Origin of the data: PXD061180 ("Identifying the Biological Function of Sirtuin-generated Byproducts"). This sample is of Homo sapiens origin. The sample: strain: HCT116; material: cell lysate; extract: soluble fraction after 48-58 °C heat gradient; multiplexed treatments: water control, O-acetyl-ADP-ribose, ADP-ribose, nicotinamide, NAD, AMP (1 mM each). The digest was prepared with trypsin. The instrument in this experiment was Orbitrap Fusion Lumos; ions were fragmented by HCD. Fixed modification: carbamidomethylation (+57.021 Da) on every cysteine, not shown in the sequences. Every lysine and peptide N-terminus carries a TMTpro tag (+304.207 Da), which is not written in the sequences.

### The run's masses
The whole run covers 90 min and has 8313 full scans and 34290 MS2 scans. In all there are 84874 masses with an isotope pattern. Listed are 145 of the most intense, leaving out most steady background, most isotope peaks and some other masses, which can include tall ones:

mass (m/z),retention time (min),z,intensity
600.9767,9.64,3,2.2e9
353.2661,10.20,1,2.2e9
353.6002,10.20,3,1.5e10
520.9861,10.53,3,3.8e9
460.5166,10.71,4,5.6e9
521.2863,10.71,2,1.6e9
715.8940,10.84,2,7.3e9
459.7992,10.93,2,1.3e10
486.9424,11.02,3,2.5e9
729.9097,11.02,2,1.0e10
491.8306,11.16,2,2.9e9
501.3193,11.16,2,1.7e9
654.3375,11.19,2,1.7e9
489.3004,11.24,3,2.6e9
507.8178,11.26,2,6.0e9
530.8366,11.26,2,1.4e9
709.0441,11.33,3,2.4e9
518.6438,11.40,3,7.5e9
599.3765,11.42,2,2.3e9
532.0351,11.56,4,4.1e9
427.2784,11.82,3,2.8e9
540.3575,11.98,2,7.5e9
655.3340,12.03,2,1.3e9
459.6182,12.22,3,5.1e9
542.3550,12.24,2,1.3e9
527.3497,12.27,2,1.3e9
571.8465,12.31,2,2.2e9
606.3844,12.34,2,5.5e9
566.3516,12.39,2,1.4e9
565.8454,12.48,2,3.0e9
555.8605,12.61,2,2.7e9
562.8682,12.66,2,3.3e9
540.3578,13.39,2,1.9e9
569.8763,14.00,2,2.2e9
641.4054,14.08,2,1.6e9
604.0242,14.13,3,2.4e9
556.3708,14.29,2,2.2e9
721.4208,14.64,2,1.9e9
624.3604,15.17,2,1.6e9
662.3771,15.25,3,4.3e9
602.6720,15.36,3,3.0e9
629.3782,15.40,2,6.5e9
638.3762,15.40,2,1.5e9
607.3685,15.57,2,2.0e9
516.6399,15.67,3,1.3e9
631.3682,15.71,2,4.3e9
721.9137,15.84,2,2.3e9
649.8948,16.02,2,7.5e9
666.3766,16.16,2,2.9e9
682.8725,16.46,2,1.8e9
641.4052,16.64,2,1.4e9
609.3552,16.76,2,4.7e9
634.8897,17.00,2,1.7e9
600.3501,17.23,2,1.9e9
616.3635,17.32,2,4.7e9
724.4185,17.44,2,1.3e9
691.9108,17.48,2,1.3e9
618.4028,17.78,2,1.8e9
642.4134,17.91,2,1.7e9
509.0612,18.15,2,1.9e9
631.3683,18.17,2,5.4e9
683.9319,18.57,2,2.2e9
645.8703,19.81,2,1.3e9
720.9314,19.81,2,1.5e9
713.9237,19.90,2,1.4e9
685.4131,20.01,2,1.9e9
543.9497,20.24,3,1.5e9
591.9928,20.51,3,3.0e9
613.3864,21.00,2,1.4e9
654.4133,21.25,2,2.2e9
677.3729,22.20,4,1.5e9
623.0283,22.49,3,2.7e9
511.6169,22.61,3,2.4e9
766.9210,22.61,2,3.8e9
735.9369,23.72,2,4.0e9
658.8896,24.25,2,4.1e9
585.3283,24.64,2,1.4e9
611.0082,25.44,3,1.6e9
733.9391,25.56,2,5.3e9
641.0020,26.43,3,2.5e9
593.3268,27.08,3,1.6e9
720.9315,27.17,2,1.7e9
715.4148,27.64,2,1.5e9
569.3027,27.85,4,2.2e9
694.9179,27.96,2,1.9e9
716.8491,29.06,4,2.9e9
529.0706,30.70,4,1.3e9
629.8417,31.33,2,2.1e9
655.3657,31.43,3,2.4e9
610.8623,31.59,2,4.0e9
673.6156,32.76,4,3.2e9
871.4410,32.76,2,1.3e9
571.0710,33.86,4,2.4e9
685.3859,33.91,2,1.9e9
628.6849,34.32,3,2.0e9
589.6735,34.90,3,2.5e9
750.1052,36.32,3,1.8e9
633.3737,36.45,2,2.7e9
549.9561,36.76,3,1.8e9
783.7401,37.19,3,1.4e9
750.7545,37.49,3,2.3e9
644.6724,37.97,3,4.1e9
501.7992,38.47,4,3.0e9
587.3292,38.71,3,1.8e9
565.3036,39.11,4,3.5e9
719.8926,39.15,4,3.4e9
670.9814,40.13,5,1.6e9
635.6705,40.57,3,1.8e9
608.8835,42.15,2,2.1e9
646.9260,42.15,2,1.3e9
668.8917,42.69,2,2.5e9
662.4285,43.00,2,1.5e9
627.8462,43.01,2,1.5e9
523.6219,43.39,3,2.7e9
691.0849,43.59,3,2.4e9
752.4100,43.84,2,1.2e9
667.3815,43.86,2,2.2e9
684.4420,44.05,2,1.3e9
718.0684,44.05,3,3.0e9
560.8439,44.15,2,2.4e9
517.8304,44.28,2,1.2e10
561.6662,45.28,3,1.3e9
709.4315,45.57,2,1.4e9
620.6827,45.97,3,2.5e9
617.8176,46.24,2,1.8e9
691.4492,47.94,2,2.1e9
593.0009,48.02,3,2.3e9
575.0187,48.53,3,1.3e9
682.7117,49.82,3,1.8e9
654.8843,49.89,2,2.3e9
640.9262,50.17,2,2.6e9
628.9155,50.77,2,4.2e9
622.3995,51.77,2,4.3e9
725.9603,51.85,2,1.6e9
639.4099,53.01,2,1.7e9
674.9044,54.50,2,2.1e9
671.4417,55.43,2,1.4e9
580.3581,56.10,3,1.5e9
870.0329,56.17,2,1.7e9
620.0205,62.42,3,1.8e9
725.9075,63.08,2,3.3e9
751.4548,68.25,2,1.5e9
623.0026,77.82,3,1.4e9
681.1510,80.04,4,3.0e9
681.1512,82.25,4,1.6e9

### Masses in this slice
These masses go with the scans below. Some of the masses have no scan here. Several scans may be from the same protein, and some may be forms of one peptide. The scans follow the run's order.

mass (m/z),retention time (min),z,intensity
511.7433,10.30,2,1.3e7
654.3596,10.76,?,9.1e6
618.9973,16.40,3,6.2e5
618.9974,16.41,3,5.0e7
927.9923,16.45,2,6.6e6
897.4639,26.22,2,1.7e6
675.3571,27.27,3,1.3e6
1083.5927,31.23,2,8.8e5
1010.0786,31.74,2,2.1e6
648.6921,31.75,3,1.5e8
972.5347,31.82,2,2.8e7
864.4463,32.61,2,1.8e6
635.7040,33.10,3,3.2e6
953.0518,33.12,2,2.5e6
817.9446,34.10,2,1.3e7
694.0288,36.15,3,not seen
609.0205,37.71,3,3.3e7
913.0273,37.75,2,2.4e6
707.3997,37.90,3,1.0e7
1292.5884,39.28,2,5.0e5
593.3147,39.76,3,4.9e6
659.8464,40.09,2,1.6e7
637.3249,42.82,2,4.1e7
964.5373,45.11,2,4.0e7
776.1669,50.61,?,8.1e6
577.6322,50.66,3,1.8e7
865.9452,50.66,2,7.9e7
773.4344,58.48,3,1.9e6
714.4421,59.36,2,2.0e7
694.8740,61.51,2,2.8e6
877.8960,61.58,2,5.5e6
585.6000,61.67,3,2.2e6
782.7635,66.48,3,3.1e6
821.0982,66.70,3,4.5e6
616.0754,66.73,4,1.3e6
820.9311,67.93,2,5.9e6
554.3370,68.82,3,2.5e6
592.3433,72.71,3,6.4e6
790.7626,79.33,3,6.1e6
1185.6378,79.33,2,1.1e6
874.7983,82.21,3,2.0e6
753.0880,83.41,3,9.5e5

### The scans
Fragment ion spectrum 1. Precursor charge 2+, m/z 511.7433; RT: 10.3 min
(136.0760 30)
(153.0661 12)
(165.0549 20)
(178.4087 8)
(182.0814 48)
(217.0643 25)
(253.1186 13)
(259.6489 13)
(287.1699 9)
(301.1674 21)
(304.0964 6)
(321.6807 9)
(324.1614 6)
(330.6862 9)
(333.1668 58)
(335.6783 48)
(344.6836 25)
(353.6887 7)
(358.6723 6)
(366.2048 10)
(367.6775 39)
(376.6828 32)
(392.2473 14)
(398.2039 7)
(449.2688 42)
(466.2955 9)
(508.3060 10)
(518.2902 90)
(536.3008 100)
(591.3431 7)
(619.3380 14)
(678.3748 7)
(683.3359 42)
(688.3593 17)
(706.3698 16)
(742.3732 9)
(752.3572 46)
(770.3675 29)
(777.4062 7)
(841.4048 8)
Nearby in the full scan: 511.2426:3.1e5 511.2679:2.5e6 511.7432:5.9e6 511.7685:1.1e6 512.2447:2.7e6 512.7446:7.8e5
Fragment annotation: y1 +Y at 182.0814, y2 +A at 253.1186, b1 +S at 392.2473, b2 +G at 449.2688, b3 +S at 536.3008, b4 +M[Oxidation] at 683.3359, b5 +S at 770.3675, b6 +A at 841.4048, b3-H2O at 518.2902, b4-CH4SO at 619.3380, b5-CH4SO at 706.3698, b5-H2O at 752.3572, b6-CH4SO at 777.4062, a3 at 508.3060, a5 at 742.3732, imm Y at 136.0760
Candidate: SGSM[Oxidation]SAY
Confidence: 99%

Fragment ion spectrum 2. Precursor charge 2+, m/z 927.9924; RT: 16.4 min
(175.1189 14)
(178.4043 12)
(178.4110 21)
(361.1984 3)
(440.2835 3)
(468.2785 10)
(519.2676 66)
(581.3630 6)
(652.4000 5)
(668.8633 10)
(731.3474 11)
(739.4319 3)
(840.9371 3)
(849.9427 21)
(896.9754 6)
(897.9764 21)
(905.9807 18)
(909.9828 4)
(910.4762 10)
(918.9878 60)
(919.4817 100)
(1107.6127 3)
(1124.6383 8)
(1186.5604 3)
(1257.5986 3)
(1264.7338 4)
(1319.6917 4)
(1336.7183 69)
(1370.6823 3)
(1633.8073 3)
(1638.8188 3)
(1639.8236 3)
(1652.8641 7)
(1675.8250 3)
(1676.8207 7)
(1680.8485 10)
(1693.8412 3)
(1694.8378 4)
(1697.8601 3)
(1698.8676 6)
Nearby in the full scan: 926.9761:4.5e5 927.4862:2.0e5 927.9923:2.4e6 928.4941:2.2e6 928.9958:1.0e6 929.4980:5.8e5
Fragment annotation: y1 +R at 175.1189, y2 +W at 361.1984, y4 +GT at 519.2676, y6 +PD at 731.3474, b1 +Y at 468.2785, b2 +I at 581.3630, b3 +A at 652.4000, b4 +S at 739.4319, b7 +TQR at 1124.6383, b9 +PD at 1336.7183, b9^2 at 668.8633, b12^2 +GTW at 840.9371, y10-NH3 at 1186.5604, y11-NH3 at 1257.5986, y12-NH3 at 1370.6823, b7-NH3 at 1107.6127, b9-NH3 at 1319.6917, a1 at 440.2835, precursor-H2O^2 at 918.9878, precursor-NH3^2 at 919.4817
Candidate: YIASTQRPDGTWR
Confidence: 99%

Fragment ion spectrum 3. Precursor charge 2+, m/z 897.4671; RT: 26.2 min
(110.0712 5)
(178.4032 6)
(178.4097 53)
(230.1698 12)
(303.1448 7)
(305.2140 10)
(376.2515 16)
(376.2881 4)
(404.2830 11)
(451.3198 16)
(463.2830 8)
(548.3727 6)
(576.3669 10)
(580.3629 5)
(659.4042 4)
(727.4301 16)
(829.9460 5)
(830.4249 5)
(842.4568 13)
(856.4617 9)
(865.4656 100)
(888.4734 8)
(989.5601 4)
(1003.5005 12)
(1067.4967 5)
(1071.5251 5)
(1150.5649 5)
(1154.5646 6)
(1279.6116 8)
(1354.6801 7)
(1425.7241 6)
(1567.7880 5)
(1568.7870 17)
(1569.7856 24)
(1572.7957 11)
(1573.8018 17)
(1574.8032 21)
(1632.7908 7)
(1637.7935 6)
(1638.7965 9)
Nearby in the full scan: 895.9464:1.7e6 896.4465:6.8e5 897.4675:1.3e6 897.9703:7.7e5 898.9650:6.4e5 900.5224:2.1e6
Fragment annotation: y1 +K at 451.3198, y2 +E at 580.3629, y3 +F at 727.4301, y4 +D at 842.4568, y6 +ND at 1071.5251, b1 +A at 376.2515, b2 +S at 463.2830, b3 +L at 576.3669, b7 at 1067.4967, y7-CH4SO at 1154.5646, y9-CH4SO at 1354.6801, b4-CH4SO at 659.4042, b6-CH4SO at 888.4734, b7-CH4SO at 1003.5005, b8-CH4SO at 1150.5649, b9-CH4SO at 1279.6116, a3 at 548.3727, precursor-CH4SO^2 at 865.4656, tag ion at 305.2140
Candidate: ASLM[Oxidation]NDDFEK
Confidence: 99%

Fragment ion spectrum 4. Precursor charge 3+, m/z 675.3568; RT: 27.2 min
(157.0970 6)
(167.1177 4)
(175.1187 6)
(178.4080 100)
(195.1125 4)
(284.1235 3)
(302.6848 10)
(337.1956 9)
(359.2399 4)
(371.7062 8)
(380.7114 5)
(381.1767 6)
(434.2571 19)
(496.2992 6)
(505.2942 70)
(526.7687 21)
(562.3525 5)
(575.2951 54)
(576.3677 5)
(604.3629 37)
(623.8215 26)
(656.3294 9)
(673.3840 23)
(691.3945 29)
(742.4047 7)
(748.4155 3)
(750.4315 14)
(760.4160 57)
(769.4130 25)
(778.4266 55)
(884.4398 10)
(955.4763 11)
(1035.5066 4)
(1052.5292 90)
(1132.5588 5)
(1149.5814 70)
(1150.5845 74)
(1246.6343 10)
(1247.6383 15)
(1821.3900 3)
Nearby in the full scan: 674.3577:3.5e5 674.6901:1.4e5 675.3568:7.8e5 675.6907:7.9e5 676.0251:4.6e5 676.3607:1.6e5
Fragment annotation: y1 +R at 175.1187, y3 +AL at 359.2399, y4 +H at 496.2992, y5 +C at 656.3294, y6 +L at 769.4130, y7 +D at 884.4398, y8 +A at 955.4763, y9 +P at 1052.5292, y9^2 at 526.7687, y10 +P at 1149.5814, y10^2 at 575.2951, y11 +P at 1246.6343, y11^2 at 623.8215, b1 +E at 434.2571, b2 +A at 505.2942, b3 +V at 604.3629, b4 +S at 691.3945, b5 +S at 778.4266, y9-NH3 at 1035.5066, y10-NH3 at 1132.5588, b4-H2O at 673.3840, b5-H2O at 760.4160, a3 at 576.3677, a5 at 750.4315, int PP-CO at 167.1177, int PP at 195.1125, int PAD at 284.1235, int PPAD at 381.1767, y10 13C at 1150.5845, y11 13C at 1247.6383
Candidate: EAVSSPPPADLCHALR
Confidence: 99%

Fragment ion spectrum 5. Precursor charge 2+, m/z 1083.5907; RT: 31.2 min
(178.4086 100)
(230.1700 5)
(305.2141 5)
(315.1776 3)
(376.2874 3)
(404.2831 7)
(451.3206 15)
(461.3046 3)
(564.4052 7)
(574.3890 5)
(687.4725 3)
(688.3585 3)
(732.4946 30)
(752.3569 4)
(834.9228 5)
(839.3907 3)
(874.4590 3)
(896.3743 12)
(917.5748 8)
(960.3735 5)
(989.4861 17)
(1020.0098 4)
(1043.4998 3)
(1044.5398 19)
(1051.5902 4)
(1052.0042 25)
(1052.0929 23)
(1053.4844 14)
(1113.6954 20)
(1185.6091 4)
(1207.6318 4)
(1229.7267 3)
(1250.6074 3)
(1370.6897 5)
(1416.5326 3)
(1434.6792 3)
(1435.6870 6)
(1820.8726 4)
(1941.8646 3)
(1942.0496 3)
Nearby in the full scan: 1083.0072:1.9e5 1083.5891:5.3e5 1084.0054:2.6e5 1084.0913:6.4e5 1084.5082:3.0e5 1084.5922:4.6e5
Fragment annotation: y1 +K at 451.3206, y2 +L at 564.4052, y4 +PA at 732.4946, y6 +GQ at 917.5748, y8 +PV at 1113.6954, b4 at 752.3569, b5 +S at 839.3907, b7 +VD at 1053.4844, b11 at 1434.6792, b4-CH4SO at 688.3585, b6-CH4SO at 874.4590, b7-CH4SO at 989.4861, b9-CH4SO at 1185.6091, b11-CH4SO at 1370.6897, precursor-CH4SO^2 at 1051.5902, tag ion at 305.2141
Candidate: M[Oxidation]NGESVDPVGQPALK
Confidence: 99%

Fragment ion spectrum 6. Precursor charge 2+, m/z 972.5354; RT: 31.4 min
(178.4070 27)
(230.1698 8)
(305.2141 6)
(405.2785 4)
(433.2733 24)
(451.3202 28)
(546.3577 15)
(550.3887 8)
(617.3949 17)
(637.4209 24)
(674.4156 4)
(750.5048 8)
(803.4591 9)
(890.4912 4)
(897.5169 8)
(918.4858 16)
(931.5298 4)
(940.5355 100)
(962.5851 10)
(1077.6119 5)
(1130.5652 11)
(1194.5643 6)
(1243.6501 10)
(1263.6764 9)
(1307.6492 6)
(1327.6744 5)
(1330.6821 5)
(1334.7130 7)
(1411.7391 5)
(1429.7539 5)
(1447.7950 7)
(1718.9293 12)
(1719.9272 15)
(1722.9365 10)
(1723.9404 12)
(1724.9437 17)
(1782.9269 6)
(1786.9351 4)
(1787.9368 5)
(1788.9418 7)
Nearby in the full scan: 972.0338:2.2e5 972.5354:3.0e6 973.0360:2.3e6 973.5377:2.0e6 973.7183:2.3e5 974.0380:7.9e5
Fragment annotation: y1 +K at 451.3202, y2 +V at 550.3887, y3 +S at 637.4209, y4 +I at 750.5048, y9 at 1327.6744, b1 +Q at 433.2733, b2 +L at 546.3577, b3 +A at 617.3949, b4 +G at 674.4156, b5 +E at 803.4591, b6 +D at 918.4858, b8 +M[Oxidation]E at 1194.5643, b9 +I at 1307.6492, y6-CH4SO at 962.5851, y7-CH4SO at 1077.6119, y9-CH4SO at 1263.6764, y10-CH4SO at 1334.7130, y11-CH4SO at 1447.7950, b8-CH4SO at 1130.5652, b9-CH4SO at 1243.6501, b10-CH4SO at 1330.6821, b11-CH4SO at 1429.7539, a1 at 405.2785, a6 at 890.4912, precursor-CH4SO^2 at 940.5355, tag ion at 305.2141
Candidate: QLAGEDM[Oxidation]EISVK
Confidence: 99%

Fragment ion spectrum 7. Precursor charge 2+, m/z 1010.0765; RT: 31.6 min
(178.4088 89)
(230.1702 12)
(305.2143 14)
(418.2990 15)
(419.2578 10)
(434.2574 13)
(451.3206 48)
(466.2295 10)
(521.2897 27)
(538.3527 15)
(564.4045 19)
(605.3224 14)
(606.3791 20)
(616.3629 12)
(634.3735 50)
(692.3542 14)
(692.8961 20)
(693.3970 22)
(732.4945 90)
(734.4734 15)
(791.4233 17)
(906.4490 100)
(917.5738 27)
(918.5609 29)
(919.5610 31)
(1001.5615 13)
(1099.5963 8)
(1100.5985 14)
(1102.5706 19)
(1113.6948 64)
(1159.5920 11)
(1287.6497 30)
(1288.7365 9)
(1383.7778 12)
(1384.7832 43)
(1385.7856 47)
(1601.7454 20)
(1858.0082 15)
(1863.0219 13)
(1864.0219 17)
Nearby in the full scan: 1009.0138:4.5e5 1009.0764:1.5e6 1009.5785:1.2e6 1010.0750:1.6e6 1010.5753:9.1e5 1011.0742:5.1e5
Against scan 5, this peptide measures about 147.03 Da lighter. The peaks in common include scan 5's y1, y2, y4, y6 and y8. Moved by the same mass: scan 5's b4 to 605.3224 (b3 here), b5 to 692.3542 (b4 here), b7 to 906.4490 (b6 here), b11 to 1287.6497 (b10 here).
Fragment annotation: y1 +K at 451.3206, y2 +L at 564.4045, y4 +PA at 732.4945, y6 +GQ at 917.5738, y8 +PV at 1113.6948, b1 +N at 419.2578, b3 +GE at 605.3224, b4 +S at 692.3542, b5 +V at 791.4233, b6 +D at 906.4490, b8 +PV at 1102.5706, b9 +G at 1159.5920, b10 +Q at 1287.6497, precursor-NH3^2 at 1001.5615, tag ion at 305.2143
Candidate: NGESVDPVGQPALK
Confidence: 99%

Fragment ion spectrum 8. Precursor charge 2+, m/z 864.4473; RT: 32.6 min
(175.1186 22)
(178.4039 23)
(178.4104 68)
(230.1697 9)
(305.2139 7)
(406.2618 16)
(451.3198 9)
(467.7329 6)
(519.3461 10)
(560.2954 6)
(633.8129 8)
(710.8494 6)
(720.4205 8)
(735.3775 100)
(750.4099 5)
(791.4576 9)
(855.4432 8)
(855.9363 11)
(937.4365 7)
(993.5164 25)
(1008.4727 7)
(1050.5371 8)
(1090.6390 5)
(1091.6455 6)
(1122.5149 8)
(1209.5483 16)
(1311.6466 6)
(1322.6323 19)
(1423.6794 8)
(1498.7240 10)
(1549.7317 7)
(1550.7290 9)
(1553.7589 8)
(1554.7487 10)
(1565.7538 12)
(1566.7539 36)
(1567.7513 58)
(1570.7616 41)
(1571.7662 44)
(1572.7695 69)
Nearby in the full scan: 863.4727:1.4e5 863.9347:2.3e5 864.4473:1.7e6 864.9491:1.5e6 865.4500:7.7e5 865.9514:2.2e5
Fragment annotation: y1 +R at 175.1186, y6 at 735.3775, y8 +SD at 937.4365, y9 +A at 1008.4727, y10 +N at 1122.5149, y11 +S at 1209.5483, y12 +L at 1322.6323, b1 +T at 406.2618, b2 +L at 519.3461, b4 +SN at 720.4205, b5 +A at 791.4576, b7 +SD at 993.5164, b8 +G at 1050.5371, b10 +FN at 1311.6466, precursor-H2O^2 at 855.4432, precursor-NH3^2 at 855.9363, tag ion at 305.2139
Candidate: TLSNASDGFNLER
Confidence: 99%

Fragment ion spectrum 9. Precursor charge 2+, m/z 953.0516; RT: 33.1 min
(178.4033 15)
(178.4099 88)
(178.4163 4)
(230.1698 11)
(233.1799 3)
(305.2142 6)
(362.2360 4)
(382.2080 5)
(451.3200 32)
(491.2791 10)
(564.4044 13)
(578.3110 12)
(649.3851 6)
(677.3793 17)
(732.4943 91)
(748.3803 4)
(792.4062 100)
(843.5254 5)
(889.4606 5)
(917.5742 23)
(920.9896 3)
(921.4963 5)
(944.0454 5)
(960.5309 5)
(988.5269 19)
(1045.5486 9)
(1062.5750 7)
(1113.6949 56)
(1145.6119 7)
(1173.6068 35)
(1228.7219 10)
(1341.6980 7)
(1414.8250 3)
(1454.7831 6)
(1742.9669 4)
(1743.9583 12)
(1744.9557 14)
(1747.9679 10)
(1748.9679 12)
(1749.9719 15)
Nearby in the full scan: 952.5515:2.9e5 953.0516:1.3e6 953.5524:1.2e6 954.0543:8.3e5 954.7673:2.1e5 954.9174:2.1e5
Against scan 7, this peptide measures about 114.05 Da lighter. The peaks in common include that scan's y1, y2, y4, y6 and y8. Shifted by that mass: that scan's b3 to 491.2791 (b2 here), b4 to 578.3110 (b3 here), b5 to 677.3793 (b4 here), b6 to 792.4062 (b5 here), b8 to 988.5269 (b7 here).
Fragment annotation: y1 +K at 451.3200, y2 +L at 564.4044, y4 +PA at 732.4943, y6 +GQ at 917.5742, y8 +PV at 1113.6949, y9 +D at 1228.7219, y11 +SV at 1414.8250, b1 +G at 362.2360, b2 +E at 491.2791, b3 +S at 578.3110, b4 +V at 677.3793, b5 +D at 792.4062, b6 +P at 889.4606, b7 +V at 988.5269, b8 +G at 1045.5486, b9 +Q at 1173.6068, b11 +PA at 1341.6980, b12 +L at 1454.7831, y5-NH3 at 843.5254, a4 at 649.3851, a7 at 960.5309, a9 at 1145.6119, precursor-H2O^2 at 944.0454, int PVGQ at 382.2080, tag ion at 305.2142
Candidate: GESVDPVGQPALK
Confidence: 99%

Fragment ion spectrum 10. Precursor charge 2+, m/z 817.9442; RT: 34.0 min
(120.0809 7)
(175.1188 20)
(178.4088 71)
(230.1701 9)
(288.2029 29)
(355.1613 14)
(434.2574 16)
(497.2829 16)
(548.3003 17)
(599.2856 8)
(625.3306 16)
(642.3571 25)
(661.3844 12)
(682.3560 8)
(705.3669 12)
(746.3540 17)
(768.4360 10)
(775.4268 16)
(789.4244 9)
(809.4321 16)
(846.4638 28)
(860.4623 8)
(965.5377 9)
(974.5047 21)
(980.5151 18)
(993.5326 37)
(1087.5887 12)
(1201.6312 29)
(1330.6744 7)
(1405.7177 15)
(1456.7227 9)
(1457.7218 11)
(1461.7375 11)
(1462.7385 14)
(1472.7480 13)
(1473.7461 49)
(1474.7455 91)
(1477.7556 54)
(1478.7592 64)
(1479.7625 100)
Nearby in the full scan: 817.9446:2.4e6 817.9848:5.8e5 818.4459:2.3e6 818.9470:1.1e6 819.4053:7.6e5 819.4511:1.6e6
Fragment annotation: y1 +R at 175.1188, y2 +I at 288.2029, y5 +PQE at 642.3571, y6 +F at 789.4244, y7 +A at 860.4623, y8 +N at 974.5047, y9 +I at 1087.5887, y10 +N at 1201.6312, b1 +E at 434.2574, b2 +N at 548.3003, b3 +I at 661.3844, b4 +N at 775.4268, b5 +A at 846.4638, b6 +F at 993.5326, y5-NH3 at 625.3306, a6 at 965.5377, precursor-NH3^2 at 809.4321, int PQE at 355.1613, imm F at 120.0809
Candidate: ENINAFPQEIR
Confidence: 99%

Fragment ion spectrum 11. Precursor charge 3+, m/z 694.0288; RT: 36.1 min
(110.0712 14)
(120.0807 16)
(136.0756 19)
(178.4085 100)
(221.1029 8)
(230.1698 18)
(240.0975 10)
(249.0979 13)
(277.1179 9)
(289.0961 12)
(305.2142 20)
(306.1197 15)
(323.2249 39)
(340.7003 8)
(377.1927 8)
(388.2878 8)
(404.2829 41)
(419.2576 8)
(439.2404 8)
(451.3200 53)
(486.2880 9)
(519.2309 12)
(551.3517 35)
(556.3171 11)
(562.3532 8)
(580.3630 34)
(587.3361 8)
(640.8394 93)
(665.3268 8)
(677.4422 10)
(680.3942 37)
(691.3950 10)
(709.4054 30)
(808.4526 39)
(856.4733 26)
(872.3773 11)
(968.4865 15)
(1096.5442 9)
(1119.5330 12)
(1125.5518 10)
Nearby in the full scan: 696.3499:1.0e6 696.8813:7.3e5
Fragment annotation: y1 +K at 451.3200, y2 +E at 580.3630, y3 +E at 709.4054, y4 +F at 856.4733, b1 +V at 404.2829, b2 +F at 551.3517, b3 +E at 680.3942, b4 +Q at 808.4526, b5 +C at 968.4865, b6 +Q at 1096.5442, y2-H2O at 562.3532, y3-H2O at 691.3950, int FE at 277.1179, int QC at 289.0961, imm F at 120.0807, tag ion at 305.2142
Candidate: VFEQCQQFEEK
Confidence: 99%

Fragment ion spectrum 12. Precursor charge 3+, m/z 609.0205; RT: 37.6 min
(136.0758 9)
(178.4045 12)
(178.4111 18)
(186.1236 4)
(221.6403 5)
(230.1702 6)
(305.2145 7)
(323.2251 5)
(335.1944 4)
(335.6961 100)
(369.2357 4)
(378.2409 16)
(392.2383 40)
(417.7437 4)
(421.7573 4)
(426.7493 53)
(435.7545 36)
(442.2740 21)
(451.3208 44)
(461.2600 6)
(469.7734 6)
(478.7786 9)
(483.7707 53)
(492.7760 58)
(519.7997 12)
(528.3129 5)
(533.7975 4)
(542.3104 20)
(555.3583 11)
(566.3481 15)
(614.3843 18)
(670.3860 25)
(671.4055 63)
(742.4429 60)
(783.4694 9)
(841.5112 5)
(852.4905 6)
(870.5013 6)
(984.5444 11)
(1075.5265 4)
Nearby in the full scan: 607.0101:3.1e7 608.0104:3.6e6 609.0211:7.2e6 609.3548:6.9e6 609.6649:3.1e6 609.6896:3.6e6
Fragment annotation: y1 +K at 451.3208, y2 +Y at 614.3843, y3 +G at 671.4055, y4 +A at 742.4429, y5 +V at 841.5112, b1 +H at 442.2740, b1^2 at 221.6403, b2 +L at 555.3583, b3 +D at 670.3860, b3^2 at 335.6961, b4 +L at 783.4694, b4^2 at 392.2383, b5 +S at 870.5013, b5^2 at 435.7545, b6 +N at 984.5444, b6^2 at 492.7760, b7^2 +V at 542.3104, b5-H2O at 852.4905, b5-H2O^2 at 426.7493, b6-H2O^2 at 483.7707, b7-NH3^2 at 533.7975, imm Y at 136.0758, tag ion at 305.2145
Candidate: HLDLSNVAGYK
Confidence: 99%

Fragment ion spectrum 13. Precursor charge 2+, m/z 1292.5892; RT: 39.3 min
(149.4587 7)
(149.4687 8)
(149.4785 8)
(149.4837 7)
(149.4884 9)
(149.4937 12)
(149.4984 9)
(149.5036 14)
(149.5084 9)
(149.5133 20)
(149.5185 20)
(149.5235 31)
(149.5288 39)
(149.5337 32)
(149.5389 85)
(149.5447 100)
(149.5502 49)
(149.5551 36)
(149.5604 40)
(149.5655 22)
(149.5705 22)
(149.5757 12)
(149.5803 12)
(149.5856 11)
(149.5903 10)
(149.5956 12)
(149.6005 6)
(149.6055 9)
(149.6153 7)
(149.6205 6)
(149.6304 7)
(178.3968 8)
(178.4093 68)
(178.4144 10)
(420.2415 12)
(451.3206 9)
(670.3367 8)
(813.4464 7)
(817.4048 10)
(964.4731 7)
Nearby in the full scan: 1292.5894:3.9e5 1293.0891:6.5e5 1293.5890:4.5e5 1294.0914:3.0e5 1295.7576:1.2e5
Fragment annotation: y1 +K at 451.3206, y4 +CTT at 813.4464, b1 +D at 420.2415, b3 +SY at 670.3367, b4 +F at 817.4048, b5 +F at 964.4731
Candidate: DSYFFTCECQECTTK
Confidence: 90%

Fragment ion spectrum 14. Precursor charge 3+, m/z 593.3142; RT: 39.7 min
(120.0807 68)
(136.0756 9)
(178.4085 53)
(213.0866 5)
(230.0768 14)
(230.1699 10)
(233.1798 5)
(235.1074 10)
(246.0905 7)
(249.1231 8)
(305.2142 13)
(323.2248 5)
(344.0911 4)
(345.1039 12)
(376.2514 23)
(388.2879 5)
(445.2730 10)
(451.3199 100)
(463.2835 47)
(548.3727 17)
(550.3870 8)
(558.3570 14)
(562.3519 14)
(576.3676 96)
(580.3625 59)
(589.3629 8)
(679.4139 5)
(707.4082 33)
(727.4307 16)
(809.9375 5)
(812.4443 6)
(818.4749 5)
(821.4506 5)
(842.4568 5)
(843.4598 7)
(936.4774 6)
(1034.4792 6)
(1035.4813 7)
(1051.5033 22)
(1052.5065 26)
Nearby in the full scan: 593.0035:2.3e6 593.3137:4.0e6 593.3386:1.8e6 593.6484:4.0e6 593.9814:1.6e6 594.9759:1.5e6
Against scan 3, the neutral mass is about 16.00 Da lighter. Shared peaks include scan 3's b1, b2, b3, y1, y2, y3 and y4. Moved by the same mass: scan 3's b7 to 1051.5033.
Fragment annotation: y1 +K at 451.3199, y2 +E at 580.3625, y3 +F at 727.4307, y4 +D at 842.4568, b1 +A at 376.2514, b2 +S at 463.2835, b3 +L at 576.3676, b4 +M at 707.4082, b5 +N at 821.4506, b6 +D at 936.4774, b7 +D at 1051.5033, y2-H2O at 562.3519, b2-H2O at 445.2730, b3-H2O at 558.3570, b7-NH3 at 1034.4792, a3 at 548.3727, a4 at 679.4139, int ND at 230.0768, int MN at 246.0905, int NDD at 345.1039, imm F at 120.0807, tag ion at 305.2142, b7-NH3 13C at 1035.4813, b7 13C at 1052.5065
Candidate: ASLMNDDFEK
Confidence: 99%

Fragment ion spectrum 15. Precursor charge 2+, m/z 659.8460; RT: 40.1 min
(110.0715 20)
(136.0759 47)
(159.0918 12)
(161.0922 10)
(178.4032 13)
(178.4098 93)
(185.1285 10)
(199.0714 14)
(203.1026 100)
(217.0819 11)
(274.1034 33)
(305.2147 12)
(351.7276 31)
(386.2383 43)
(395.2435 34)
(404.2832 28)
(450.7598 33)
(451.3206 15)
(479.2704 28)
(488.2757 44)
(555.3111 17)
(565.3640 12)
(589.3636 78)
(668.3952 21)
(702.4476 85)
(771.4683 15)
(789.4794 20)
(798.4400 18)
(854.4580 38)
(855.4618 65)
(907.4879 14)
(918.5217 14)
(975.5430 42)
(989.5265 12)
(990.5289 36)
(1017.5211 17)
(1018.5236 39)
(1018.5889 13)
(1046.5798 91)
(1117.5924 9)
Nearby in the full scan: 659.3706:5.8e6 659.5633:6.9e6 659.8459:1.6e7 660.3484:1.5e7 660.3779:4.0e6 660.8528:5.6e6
Fragment annotation: y2 +PS at 203.1026, b2 +SY at 555.3111, b3 +I at 668.3952, b5 +EG at 854.4580, b6 +Y at 1017.5211, a6 at 989.5265, imm Y at 136.0759, tag ion at 305.2147
Candidate: SYIEGYVPS
Confidence: 98%

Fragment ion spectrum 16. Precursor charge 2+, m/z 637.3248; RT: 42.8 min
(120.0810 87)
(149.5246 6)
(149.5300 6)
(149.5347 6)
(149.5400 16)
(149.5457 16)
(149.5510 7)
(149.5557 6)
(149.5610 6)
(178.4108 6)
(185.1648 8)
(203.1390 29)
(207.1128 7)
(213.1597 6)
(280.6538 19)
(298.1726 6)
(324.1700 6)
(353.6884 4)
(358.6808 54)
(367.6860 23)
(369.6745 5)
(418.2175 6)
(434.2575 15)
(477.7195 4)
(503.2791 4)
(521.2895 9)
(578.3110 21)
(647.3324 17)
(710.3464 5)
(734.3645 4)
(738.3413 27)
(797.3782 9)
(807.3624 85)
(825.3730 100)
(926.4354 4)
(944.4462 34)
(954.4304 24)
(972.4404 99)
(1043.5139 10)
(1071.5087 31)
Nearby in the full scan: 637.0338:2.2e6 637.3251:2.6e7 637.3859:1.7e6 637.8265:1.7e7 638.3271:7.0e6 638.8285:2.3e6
Fragment annotation: y2 +LA at 203.1390, b1 +E at 434.2575, b2 +S at 521.2895, b3 +G at 578.3110, b4 +C at 738.3413, b5 +S at 825.3730, b6 +F at 972.4404, b7 +V at 1071.5087, b2-H2O at 503.2791, b5-H2O at 807.3624, b6-H2O at 954.4304, a4 at 710.3464, a5 at 797.3782, a6 at 944.4462, a7 at 1043.5139, int VL-CO at 185.1648, int VL at 213.1597, imm F at 120.0810
Candidate: ESGCSFVLA
Confidence: 99%

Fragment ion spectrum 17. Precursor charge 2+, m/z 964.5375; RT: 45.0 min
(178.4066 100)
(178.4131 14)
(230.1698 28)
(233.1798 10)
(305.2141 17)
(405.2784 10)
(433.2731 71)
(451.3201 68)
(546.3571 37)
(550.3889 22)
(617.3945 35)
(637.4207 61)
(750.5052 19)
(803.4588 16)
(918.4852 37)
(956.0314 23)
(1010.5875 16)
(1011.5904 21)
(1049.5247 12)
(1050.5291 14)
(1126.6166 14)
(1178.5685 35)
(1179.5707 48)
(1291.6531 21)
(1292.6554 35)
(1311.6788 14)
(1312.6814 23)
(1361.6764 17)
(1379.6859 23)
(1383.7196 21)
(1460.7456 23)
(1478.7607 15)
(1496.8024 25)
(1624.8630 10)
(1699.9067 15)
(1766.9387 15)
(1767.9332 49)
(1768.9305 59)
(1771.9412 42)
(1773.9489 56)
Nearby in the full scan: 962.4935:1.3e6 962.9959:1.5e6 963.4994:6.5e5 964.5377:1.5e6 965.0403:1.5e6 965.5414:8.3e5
Relative to scan 6, the neutral mass is about 16.00 Da lighter. Shared peaks include that scan's b2, b3, b5, b6, y1, y2, y3 and y4. Moved by the same mass: that scan's b8 to 1178.5685, b9 to 1291.6531, y9 to 1311.6788.
Fragment annotation: y1 +K at 451.3201, y2 +V at 550.3889, y3 +S at 637.4207, y4 +I at 750.5052, y6 +ME at 1010.5875, y9 +GED at 1311.6788, b1 +Q at 433.2731, b2 +L at 546.3571, b3 +A at 617.3945, b5 +GE at 803.4588, b6 +D at 918.4852, b7 +M at 1049.5247, b8 +E at 1178.5685, b9 +I at 1291.6531, y11-NH3 at 1478.7607, a1 at 405.2784, precursor-NH3^2 at 956.0314, tag ion at 305.2141, b7 13C at 1050.5291, b8 13C at 1179.5707
Candidate: QLAGEDMEISVK
Confidence: 99%

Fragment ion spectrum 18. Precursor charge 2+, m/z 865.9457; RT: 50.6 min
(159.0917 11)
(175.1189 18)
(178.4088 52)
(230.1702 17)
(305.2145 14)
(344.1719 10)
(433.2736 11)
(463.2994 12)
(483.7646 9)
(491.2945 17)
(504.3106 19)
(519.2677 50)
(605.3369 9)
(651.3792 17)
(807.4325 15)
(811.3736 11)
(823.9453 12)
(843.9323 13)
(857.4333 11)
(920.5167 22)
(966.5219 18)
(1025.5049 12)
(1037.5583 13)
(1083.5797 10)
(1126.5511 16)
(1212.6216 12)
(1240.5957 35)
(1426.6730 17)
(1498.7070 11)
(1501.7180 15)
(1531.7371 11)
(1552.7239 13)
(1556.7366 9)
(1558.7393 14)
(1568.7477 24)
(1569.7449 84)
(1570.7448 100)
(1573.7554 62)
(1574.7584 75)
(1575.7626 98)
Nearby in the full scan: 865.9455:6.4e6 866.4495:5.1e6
Fragment annotation: y1 +R at 175.1189, y4 +GTW at 519.2677, y6 +YE at 811.3736, y8 +TL at 1025.5049, y9 +T at 1126.5511, y10 +N at 1240.5957, b1 +W at 491.2945, b2 +N at 605.3369, b4 +TT at 807.4325, b5 +L at 920.5167, b6 +Y at 1083.5797, b7 +E at 1212.6216, y2-NH3 at 344.1719, a1 at 463.2994, precursor-NH3^2 at 857.4333, imm W at 159.0917, tag ion at 305.2145
Candidate: WNTTLYEGTWR
Confidence: 99%

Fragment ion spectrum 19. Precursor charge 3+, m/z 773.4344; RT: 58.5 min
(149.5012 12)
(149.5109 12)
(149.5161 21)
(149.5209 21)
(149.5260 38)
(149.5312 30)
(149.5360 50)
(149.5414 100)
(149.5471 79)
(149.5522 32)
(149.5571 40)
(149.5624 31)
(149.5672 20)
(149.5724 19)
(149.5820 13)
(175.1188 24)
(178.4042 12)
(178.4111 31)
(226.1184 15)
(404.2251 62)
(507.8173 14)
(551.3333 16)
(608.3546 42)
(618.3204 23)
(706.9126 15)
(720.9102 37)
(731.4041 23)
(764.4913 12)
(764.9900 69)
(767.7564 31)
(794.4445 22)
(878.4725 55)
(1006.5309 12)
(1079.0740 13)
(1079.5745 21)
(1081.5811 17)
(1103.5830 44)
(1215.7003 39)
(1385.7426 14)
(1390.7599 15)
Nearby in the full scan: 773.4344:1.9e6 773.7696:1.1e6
Fragment annotation: y1 +R at 175.1188, y4 +GAT at 404.2251, y6 +VD at 618.3204, y7 +I at 731.4041, y8 +F at 878.4725, y9 +Q at 1006.5309, y10 +P at 1103.5830, b6^2 at 507.8173, b7^2 +S at 551.3333, b8 +N at 1215.7003, b8^2 at 608.3546, b10^2 +PQ at 720.9102, b11^2 +F at 794.4445, precursor-NH3^3 at 767.7564
Candidate: RPTELLSNPQFIVDGATR
Confidence: 99%

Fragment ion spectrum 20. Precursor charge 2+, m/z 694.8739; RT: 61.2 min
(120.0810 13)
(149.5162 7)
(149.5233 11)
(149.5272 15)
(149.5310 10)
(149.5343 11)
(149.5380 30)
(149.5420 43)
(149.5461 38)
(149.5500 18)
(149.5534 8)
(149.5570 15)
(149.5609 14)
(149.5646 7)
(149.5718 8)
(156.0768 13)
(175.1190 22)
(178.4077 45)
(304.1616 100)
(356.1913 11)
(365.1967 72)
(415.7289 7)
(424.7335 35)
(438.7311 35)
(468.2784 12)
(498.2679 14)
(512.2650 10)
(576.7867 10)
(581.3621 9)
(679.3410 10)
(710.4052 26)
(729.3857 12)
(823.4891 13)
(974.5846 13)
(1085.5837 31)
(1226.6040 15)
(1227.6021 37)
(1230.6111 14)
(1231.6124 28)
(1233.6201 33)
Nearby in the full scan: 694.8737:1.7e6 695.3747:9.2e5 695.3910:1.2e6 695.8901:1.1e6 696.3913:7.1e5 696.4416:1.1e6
Fragment annotation: y1 +R at 175.1190, y2 +E at 304.1616, y5 +IFD at 679.3410, b1 +Y at 468.2784, b2 +L at 581.3621, b3 +E at 710.4052, b4 +I at 823.4891, b6 +FD at 1085.5837, imm F at 120.0810
Candidate: YLEIFDER
Confidence: 99%

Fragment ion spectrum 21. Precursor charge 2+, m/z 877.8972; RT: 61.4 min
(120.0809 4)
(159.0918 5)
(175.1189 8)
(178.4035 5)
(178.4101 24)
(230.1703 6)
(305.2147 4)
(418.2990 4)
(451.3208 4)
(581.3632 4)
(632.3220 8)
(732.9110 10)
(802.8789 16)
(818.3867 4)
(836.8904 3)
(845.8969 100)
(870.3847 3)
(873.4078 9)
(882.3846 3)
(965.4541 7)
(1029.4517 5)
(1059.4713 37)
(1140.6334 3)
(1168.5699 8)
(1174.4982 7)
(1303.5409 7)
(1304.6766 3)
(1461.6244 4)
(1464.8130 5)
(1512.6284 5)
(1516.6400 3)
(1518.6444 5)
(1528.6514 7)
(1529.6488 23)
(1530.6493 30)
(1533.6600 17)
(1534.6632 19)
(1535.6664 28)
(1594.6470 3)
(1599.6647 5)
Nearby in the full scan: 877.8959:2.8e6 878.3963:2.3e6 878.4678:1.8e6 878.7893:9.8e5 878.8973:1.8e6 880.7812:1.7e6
Fragment annotation: y1 +R at 175.1189, y6 at 873.4078, y8 +GE at 1059.4713, y9 +D at 1174.4982, y10 +E at 1303.5409, b5 at 882.3846, b6 +F at 1029.4517, b3-CH4SO at 632.3220, b5-CH4SO at 818.3867, b6-CH4SO at 965.4541, precursor-CH4SO^2 at 845.8969, imm F at 120.0809, imm W at 159.0918, tag ion at 305.2147
Candidate: M[Oxidation]EDGEFWMSFR
Confidence: 99%

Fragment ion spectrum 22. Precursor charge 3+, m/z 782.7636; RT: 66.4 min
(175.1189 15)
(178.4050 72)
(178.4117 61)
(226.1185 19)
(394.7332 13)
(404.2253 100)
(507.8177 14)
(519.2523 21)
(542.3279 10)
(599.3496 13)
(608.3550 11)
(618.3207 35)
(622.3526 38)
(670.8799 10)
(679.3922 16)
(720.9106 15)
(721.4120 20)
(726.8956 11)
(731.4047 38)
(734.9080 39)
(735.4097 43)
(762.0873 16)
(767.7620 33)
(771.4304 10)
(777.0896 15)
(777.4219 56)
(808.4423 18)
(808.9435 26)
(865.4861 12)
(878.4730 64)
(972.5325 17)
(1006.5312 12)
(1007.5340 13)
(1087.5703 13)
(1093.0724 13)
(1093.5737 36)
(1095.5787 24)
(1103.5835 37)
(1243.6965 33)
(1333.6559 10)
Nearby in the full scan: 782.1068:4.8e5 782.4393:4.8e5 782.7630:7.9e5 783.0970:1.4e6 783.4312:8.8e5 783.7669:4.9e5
Compared with scan 19, the neutral mass is about 27.99 Da heavier. Recurring here: that scan's b6^2, y1, y4, y6, y7, y8, y9 and y10. Moved by the same mass, divided by the ion's charge: that scan's b8 to 1243.6965, b8^2 to 622.3526, b10^2 to 734.9080, b11^2 to 808.4423.
Fragment annotation: y1 +R at 175.1189, y4 +GAT at 404.2253, y5 +D at 519.2523, y6 +V at 618.3207, y7 +I at 731.4047, y8 +F at 878.4730, y9 +Q at 1006.5312, y10 +P at 1103.5835, b4^2 at 394.7332, b6^2 +LL at 507.8177, b8 +S[Formyl]N at 1243.6965, b8^2 at 622.3526, b9^2 +P at 670.8799, b10^2 +Q at 734.9080, b11^2 +F at 808.4423, b4-NH3 at 771.4304, precursor-NH3^3 at 777.0896, int PQ at 226.1185, b10^2 13C at 735.4097, b11^2 13C at 808.9435, y9 13C at 1007.5340
Candidate: RPTELLS[Formyl]NPQFIVDGATR
Confidence: 85%

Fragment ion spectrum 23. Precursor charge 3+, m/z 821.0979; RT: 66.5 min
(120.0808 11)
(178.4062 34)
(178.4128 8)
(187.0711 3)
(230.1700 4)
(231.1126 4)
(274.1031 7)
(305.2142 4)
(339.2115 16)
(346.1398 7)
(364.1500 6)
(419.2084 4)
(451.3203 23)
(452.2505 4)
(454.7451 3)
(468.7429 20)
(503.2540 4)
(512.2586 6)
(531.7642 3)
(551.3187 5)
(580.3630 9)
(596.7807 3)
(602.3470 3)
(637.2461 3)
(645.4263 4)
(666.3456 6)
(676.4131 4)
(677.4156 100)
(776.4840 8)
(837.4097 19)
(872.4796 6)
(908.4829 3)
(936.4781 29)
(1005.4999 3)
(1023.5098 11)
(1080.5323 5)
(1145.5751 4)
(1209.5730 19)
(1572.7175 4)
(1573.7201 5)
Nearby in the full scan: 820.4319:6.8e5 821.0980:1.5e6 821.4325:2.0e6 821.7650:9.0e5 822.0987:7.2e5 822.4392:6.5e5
Fragment annotation: y1 +K at 451.3203, y2 +E at 580.3630, y3 +P at 677.4156, y3^2 at 339.2115, y4 +V at 776.4840, b1 +M[Oxidation] at 452.2505, b2 +V at 551.3187, b3 +D at 666.3456, b5 +GN at 837.4097, b6 +V at 936.4781, b7 +S at 1023.5098, b8 +G at 1080.5323, b9 +E at 1209.5730, b12 +FTD at 1572.7175, b3-CH4SO at 602.3470, b6-CH4SO at 872.4796, b7-H2O at 1005.4999, b9-CH4SO at 1145.5751, a6 at 908.4829, int GE at 187.0711, int SGE at 274.1031, int FTD-H2O at 346.1398, int FTD at 364.1500, imm F at 120.0808, tag ion at 305.2142, b12 13C at 1573.7201
Candidate: M[Oxidation]VDGNVSGEFTDLVPEK
Confidence: 99%

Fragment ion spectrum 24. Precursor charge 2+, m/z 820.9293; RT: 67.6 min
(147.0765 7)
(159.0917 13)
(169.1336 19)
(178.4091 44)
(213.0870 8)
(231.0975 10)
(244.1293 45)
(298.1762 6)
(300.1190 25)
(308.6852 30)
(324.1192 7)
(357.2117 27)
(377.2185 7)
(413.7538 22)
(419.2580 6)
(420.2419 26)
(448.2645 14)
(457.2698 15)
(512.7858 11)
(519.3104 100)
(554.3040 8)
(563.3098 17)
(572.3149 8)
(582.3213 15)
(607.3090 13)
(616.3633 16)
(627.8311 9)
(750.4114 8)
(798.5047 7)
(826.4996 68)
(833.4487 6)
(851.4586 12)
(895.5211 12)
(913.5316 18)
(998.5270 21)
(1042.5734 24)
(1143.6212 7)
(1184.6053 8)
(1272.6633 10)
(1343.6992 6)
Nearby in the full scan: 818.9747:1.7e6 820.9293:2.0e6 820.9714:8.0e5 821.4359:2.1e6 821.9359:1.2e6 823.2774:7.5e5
Fragment annotation: y1 +Q at 147.0765, y2 +P at 244.1293, b1 +N at 419.2580, b2 +Y at 582.3213, b4 +PA at 750.4114, b5 +T at 851.4586, b6 +F at 998.5270, b7 +W at 1184.6053, b5-H2O at 833.4487, imm W at 159.0917
Candidate: NYPATFWVNPQ
Confidence: 90%

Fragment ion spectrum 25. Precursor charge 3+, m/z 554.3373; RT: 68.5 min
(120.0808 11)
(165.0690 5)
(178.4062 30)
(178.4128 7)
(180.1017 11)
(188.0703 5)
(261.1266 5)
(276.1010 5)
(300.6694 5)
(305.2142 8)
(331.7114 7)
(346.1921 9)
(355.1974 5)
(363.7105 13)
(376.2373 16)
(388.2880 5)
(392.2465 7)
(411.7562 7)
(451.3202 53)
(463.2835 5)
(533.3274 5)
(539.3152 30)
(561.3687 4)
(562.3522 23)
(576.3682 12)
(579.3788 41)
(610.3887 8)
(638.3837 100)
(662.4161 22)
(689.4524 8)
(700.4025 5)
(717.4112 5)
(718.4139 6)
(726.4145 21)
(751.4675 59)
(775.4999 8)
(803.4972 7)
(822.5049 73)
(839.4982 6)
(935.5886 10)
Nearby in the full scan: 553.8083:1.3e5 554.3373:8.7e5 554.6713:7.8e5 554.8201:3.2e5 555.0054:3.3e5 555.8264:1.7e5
Fragment annotation: y1 +K at 451.3202, y2 +Q at 579.3788, y3 +M[Oxidation] at 726.4145, y3^2 at 363.7105, y4 +L at 839.4982, b1 +S at 392.2465, b2 +F at 539.3152, b3 +V at 638.3837, b4 +L at 751.4675, b5 +A at 822.5049, b6 +L at 935.5886, y2-H2O at 561.3687, y2-NH3 at 562.3522, y3-CH4SO at 662.4161, y3-CH4SO^2 at 331.7114, y3-NH3^2 at 355.1974, y4-CH4SO at 775.4999, a3 at 610.3887, int LM[Oxidation] at 261.1266, int M[Oxidation]Q at 276.1010, imm F at 120.0808, tag ion at 305.2142
Candidate: SFVLALM[Oxidation]QK
Confidence: 99%

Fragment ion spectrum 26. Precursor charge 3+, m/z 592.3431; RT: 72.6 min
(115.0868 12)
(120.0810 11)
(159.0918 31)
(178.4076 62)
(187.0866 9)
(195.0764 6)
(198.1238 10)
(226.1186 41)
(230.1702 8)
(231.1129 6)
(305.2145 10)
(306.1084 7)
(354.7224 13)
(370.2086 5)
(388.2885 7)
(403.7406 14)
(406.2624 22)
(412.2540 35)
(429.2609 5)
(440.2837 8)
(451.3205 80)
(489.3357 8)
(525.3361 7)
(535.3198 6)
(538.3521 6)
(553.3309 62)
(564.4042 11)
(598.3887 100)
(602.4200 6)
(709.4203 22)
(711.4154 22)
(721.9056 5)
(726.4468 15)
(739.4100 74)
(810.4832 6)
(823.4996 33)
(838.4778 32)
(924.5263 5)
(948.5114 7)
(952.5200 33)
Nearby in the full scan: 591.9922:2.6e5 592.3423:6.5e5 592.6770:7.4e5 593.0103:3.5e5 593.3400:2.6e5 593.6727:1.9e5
Fragment annotation: y1 +K at 451.3205, y2 +F at 598.3887, y3 +Q at 726.4468, y4 +P at 823.4996, y4^2 at 412.2540, b1 +T at 406.2624, b2 +F at 553.3309, b3 +W at 739.4100, b4 +V at 838.4778, b5 +N at 952.5200, y3-NH3 at 709.4203, y4-NH3^2 at 403.7406, b2-H2O at 535.3198, a2 at 525.3361, a3 at 711.4154, a4 at 810.4832, a5 at 924.5263, int PQ-CO at 198.1238, int PQ at 226.1186, imm F at 120.0810, imm W at 159.0918, tag ion at 305.2145
Candidate: TFWVNPQFK
Confidence: 99%

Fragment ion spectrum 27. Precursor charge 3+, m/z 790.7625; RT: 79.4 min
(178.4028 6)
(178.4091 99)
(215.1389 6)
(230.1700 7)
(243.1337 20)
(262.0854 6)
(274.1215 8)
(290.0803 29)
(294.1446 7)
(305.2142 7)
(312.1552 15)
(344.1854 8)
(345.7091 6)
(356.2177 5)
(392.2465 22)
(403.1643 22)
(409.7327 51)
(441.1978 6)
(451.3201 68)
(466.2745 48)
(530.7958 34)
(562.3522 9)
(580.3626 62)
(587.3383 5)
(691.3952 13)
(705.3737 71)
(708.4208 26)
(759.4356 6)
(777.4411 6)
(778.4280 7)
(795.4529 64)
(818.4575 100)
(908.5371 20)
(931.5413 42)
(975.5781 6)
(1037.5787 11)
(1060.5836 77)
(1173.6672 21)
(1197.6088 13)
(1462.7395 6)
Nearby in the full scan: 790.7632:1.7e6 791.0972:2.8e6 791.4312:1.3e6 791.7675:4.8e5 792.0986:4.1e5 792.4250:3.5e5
Fragment annotation: y1 +K at 451.3201, y2 +E at 580.3626, y3 +Q at 708.4208, y4 +S at 795.4529, y5 +L at 908.5371, y6 +E at 1037.5787, y7 +C at 1197.6088, b1 +S at 392.2465, b4 +PSE at 705.3737, b5 +L at 818.4575, b6 +L at 931.5413, b7 +E at 1060.5836, b8 +I at 1173.6672, b10 +CE at 1462.7395, y2-H2O at 562.3522, y3-NH3 at 691.3952, y3-H2O^2 at 345.7091, y4-H2O at 777.4411, y4-NH3 at 778.4280, int EL-CO at 215.1389, int EL at 243.1337, int CE-CO at 262.0854, int IC at 274.1215, int CE at 290.0803, int ELL at 356.2177, int EIC at 403.1643, tag ion at 305.2142
Candidate: SPSELLEICELSQEK
Confidence: 99%

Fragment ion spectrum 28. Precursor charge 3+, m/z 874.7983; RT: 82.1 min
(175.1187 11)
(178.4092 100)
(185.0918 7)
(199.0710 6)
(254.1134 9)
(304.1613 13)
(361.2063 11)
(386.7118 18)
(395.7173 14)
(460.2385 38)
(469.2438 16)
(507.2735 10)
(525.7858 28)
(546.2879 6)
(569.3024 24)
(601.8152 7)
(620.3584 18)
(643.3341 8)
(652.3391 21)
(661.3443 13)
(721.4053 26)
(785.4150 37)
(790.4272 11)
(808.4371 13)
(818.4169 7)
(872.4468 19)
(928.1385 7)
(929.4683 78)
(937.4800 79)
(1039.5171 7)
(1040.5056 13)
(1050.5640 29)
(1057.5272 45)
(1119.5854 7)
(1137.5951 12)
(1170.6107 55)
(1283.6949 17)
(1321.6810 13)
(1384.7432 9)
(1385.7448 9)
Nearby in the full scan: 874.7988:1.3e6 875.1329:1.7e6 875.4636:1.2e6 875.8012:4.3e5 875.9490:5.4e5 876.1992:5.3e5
Fragment annotation: y1 +R at 175.1187, y2 +E at 304.1613, y4 +LE at 546.2879, y7 +PAA at 785.4150, y8 +S at 872.4468, y9 +G at 929.4683, y10 +Q at 1057.5272, y11 +I at 1170.6107, y12 +I at 1283.6949, y13 +T at 1384.7432, b2 +SD at 507.2735, b3 +I at 620.3584, b4 +T at 721.4053, b5 +S at 808.4371, b6 +E at 937.4800, b7 +L at 1050.5640, b8 +S at 1137.5951, y10-H2O at 1039.5171, y10-NH3 at 1040.5056, b5-H2O at 790.4272, b8-H2O at 1119.5854, b10-H2O at 1321.6810, int SP at 185.0918, y13 13C at 1385.7448
Candidate: SDITSELSTTIIQGSPAALEER
Confidence: 99%

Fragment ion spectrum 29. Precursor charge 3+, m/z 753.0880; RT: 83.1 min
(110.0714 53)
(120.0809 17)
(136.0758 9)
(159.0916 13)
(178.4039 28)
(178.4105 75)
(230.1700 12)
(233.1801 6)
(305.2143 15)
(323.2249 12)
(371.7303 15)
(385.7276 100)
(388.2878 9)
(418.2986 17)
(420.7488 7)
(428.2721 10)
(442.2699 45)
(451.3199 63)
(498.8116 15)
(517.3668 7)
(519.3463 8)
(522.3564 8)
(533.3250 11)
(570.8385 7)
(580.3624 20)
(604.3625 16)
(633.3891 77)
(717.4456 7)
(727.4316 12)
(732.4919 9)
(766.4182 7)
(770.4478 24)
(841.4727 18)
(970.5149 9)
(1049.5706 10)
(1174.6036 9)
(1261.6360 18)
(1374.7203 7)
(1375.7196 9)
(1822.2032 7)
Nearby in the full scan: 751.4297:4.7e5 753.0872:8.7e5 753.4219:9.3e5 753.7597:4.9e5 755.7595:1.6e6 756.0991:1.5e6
Fragment annotation: y1 +K at 451.3199, y2 +E at 580.3624, y3 +F at 727.4316, y4 +N at 841.4727, y5 +E at 970.5149, y7 +GF at 1174.6036, y8 +S at 1261.6360, y9 +I at 1374.7203, b2 +TL at 519.3463, b3 +N at 633.3891, b4 +H at 770.4478, b4^2 at 385.7276, b5^2 +L at 442.2699, b6^2 +I at 498.8116, b8^2 +SG at 570.8385, b7-H2O^2 at 533.3250, imm H at 110.0714, imm F at 120.0809, tag ion at 305.2143, y9 13C at 1375.7196
Candidate: TLNHLISGFENFEK
Confidence: 98%

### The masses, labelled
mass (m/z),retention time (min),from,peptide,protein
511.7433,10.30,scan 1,SGSM[Oxidation]SAY,CAPN1
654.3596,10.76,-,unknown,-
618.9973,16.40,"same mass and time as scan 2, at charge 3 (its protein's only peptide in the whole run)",YIASTQRPDGTWR,PYM1 (rests on one peptide)
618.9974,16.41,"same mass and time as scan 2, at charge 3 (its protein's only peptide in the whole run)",YIASTQRPDGTWR,PYM1 (rests on one peptide)
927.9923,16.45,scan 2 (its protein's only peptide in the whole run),YIASTQRPDGTWR,PYM1 (rests on one peptide)
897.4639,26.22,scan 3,ASLM[Oxidation]NDDFEK,PACSIN2
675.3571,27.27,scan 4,EAVSSPPPADLCHALR,EEF1B2
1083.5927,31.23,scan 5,M[Oxidation]NGESVDPVGQPALK,AHSA1
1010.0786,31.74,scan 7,NGESVDPVGQPALK,AHSA1
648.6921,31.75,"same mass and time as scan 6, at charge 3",QLAGEDM[Oxidation]EISVK,CAPN1
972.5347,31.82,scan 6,QLAGEDM[Oxidation]EISVK,CAPN1
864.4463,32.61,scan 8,TLSNASDGFNLER,DICER1
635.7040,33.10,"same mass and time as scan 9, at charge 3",GESVDPVGQPALK,AHSA1
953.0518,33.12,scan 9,GESVDPVGQPALK,AHSA1
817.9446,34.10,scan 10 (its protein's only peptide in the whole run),ENINAFPQEIR,CDPF1 (rests on one peptide)
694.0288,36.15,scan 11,VFEQCQQFEEK,PACSIN2 (or a close relative)
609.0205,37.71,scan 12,HLDLSNVAGYK,PACSIN2
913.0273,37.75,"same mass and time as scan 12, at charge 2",HLDLSNVAGYK,PACSIN2
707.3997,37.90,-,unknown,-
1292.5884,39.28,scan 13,DSYFFTCECQECTTK,SMYD2
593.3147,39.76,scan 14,ASLMNDDFEK,PACSIN2
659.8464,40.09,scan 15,SYIEGYVPS,EEF1B2
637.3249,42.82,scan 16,ESGCSFVLA,CAPN1
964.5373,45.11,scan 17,QLAGEDMEISVK,CAPN1
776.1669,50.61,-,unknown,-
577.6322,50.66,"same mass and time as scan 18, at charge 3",WNTTLYEGTWR,CAPN1
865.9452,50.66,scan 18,WNTTLYEGTWR,CAPN1
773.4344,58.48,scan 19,RPTELLSNPQFIVDGATR,CAPN1
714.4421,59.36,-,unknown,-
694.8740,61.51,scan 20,YLEIFDER,TOLLIP
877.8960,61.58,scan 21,M[Oxidation]EDGEFWMSFR,CAPN1
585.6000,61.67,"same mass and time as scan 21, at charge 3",M[Oxidation]EDGEFWMSFR,CAPN1
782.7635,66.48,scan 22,RPTELLS[Formyl]NPQFIVDGATR,CAPN1
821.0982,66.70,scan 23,M[Oxidation]VDGNVSGEFTDLVPEK,AHSA1
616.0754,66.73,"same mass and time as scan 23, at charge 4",M[Oxidation]VDGNVSGEFTDLVPEK,AHSA1
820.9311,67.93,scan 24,NYPATFWVNPQ,CAPN1
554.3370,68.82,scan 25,SFVLALM[Oxidation]QK,CAPN1
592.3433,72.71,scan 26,TFWVNPQFK,CAPN1
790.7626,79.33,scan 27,SPSELLEICELSQEK,SMYD2
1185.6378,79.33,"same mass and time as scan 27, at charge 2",SPSELLEICELSQEK,SMYD2
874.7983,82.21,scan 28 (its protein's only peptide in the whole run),SDITSELSTTIIQGSPAALEER,CEP192 (rests on one peptide)
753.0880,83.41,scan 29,TLNHLISGFENFEK,DICER1

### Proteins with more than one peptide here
- Scans 1, 6, 16, 17, 18, 19, 21, 22, 24, 25 and 26: 9 peptides of Calpain-1 catalytic subunit (CAPN1, P07384). These scans cover residues 87-104, 329-339, 366-376, 386-398, 414-426, 553-564 and 632-638 of its 714 residues.
- Scans 3, 11, 12 and 14: 3 peptides of Protein kinase C and casein kinase substrate in neurons protein 2 (PACSIN2, Q9UNF0). These scans cover residues 102-111, 229-239 and 254-264 of its 486 residues. 1 of the peptides could also come from a close relative.
- Scans 4 and 15: 2 peptides of Elongation factor 1-beta (EEF1B2, P24534). These scans cover residues 23-31 and 39-54 of its 225 residues.
- Scans 5, 7, 9 and 23: 4 peptides of Activator of 90 kDa heat shock protein ATPase homolog 1 (AHSA1, O95433). These scans cover residues 168-182 and 252-268 of its 338 residues.
- Scans 8 and 29: 2 peptides of Endoribonuclease Dicer (DICER1, Q9UPY3). These scans cover residues 1302-1314 and 1658-1671 of its 1922 residues.
- Scans 13 and 27: 2 peptides of N-lysine methyltransferase SMYD2 (SMYD2, Q9NRG4). These scans cover residues 256-270 and 313-327 of its 433 residues.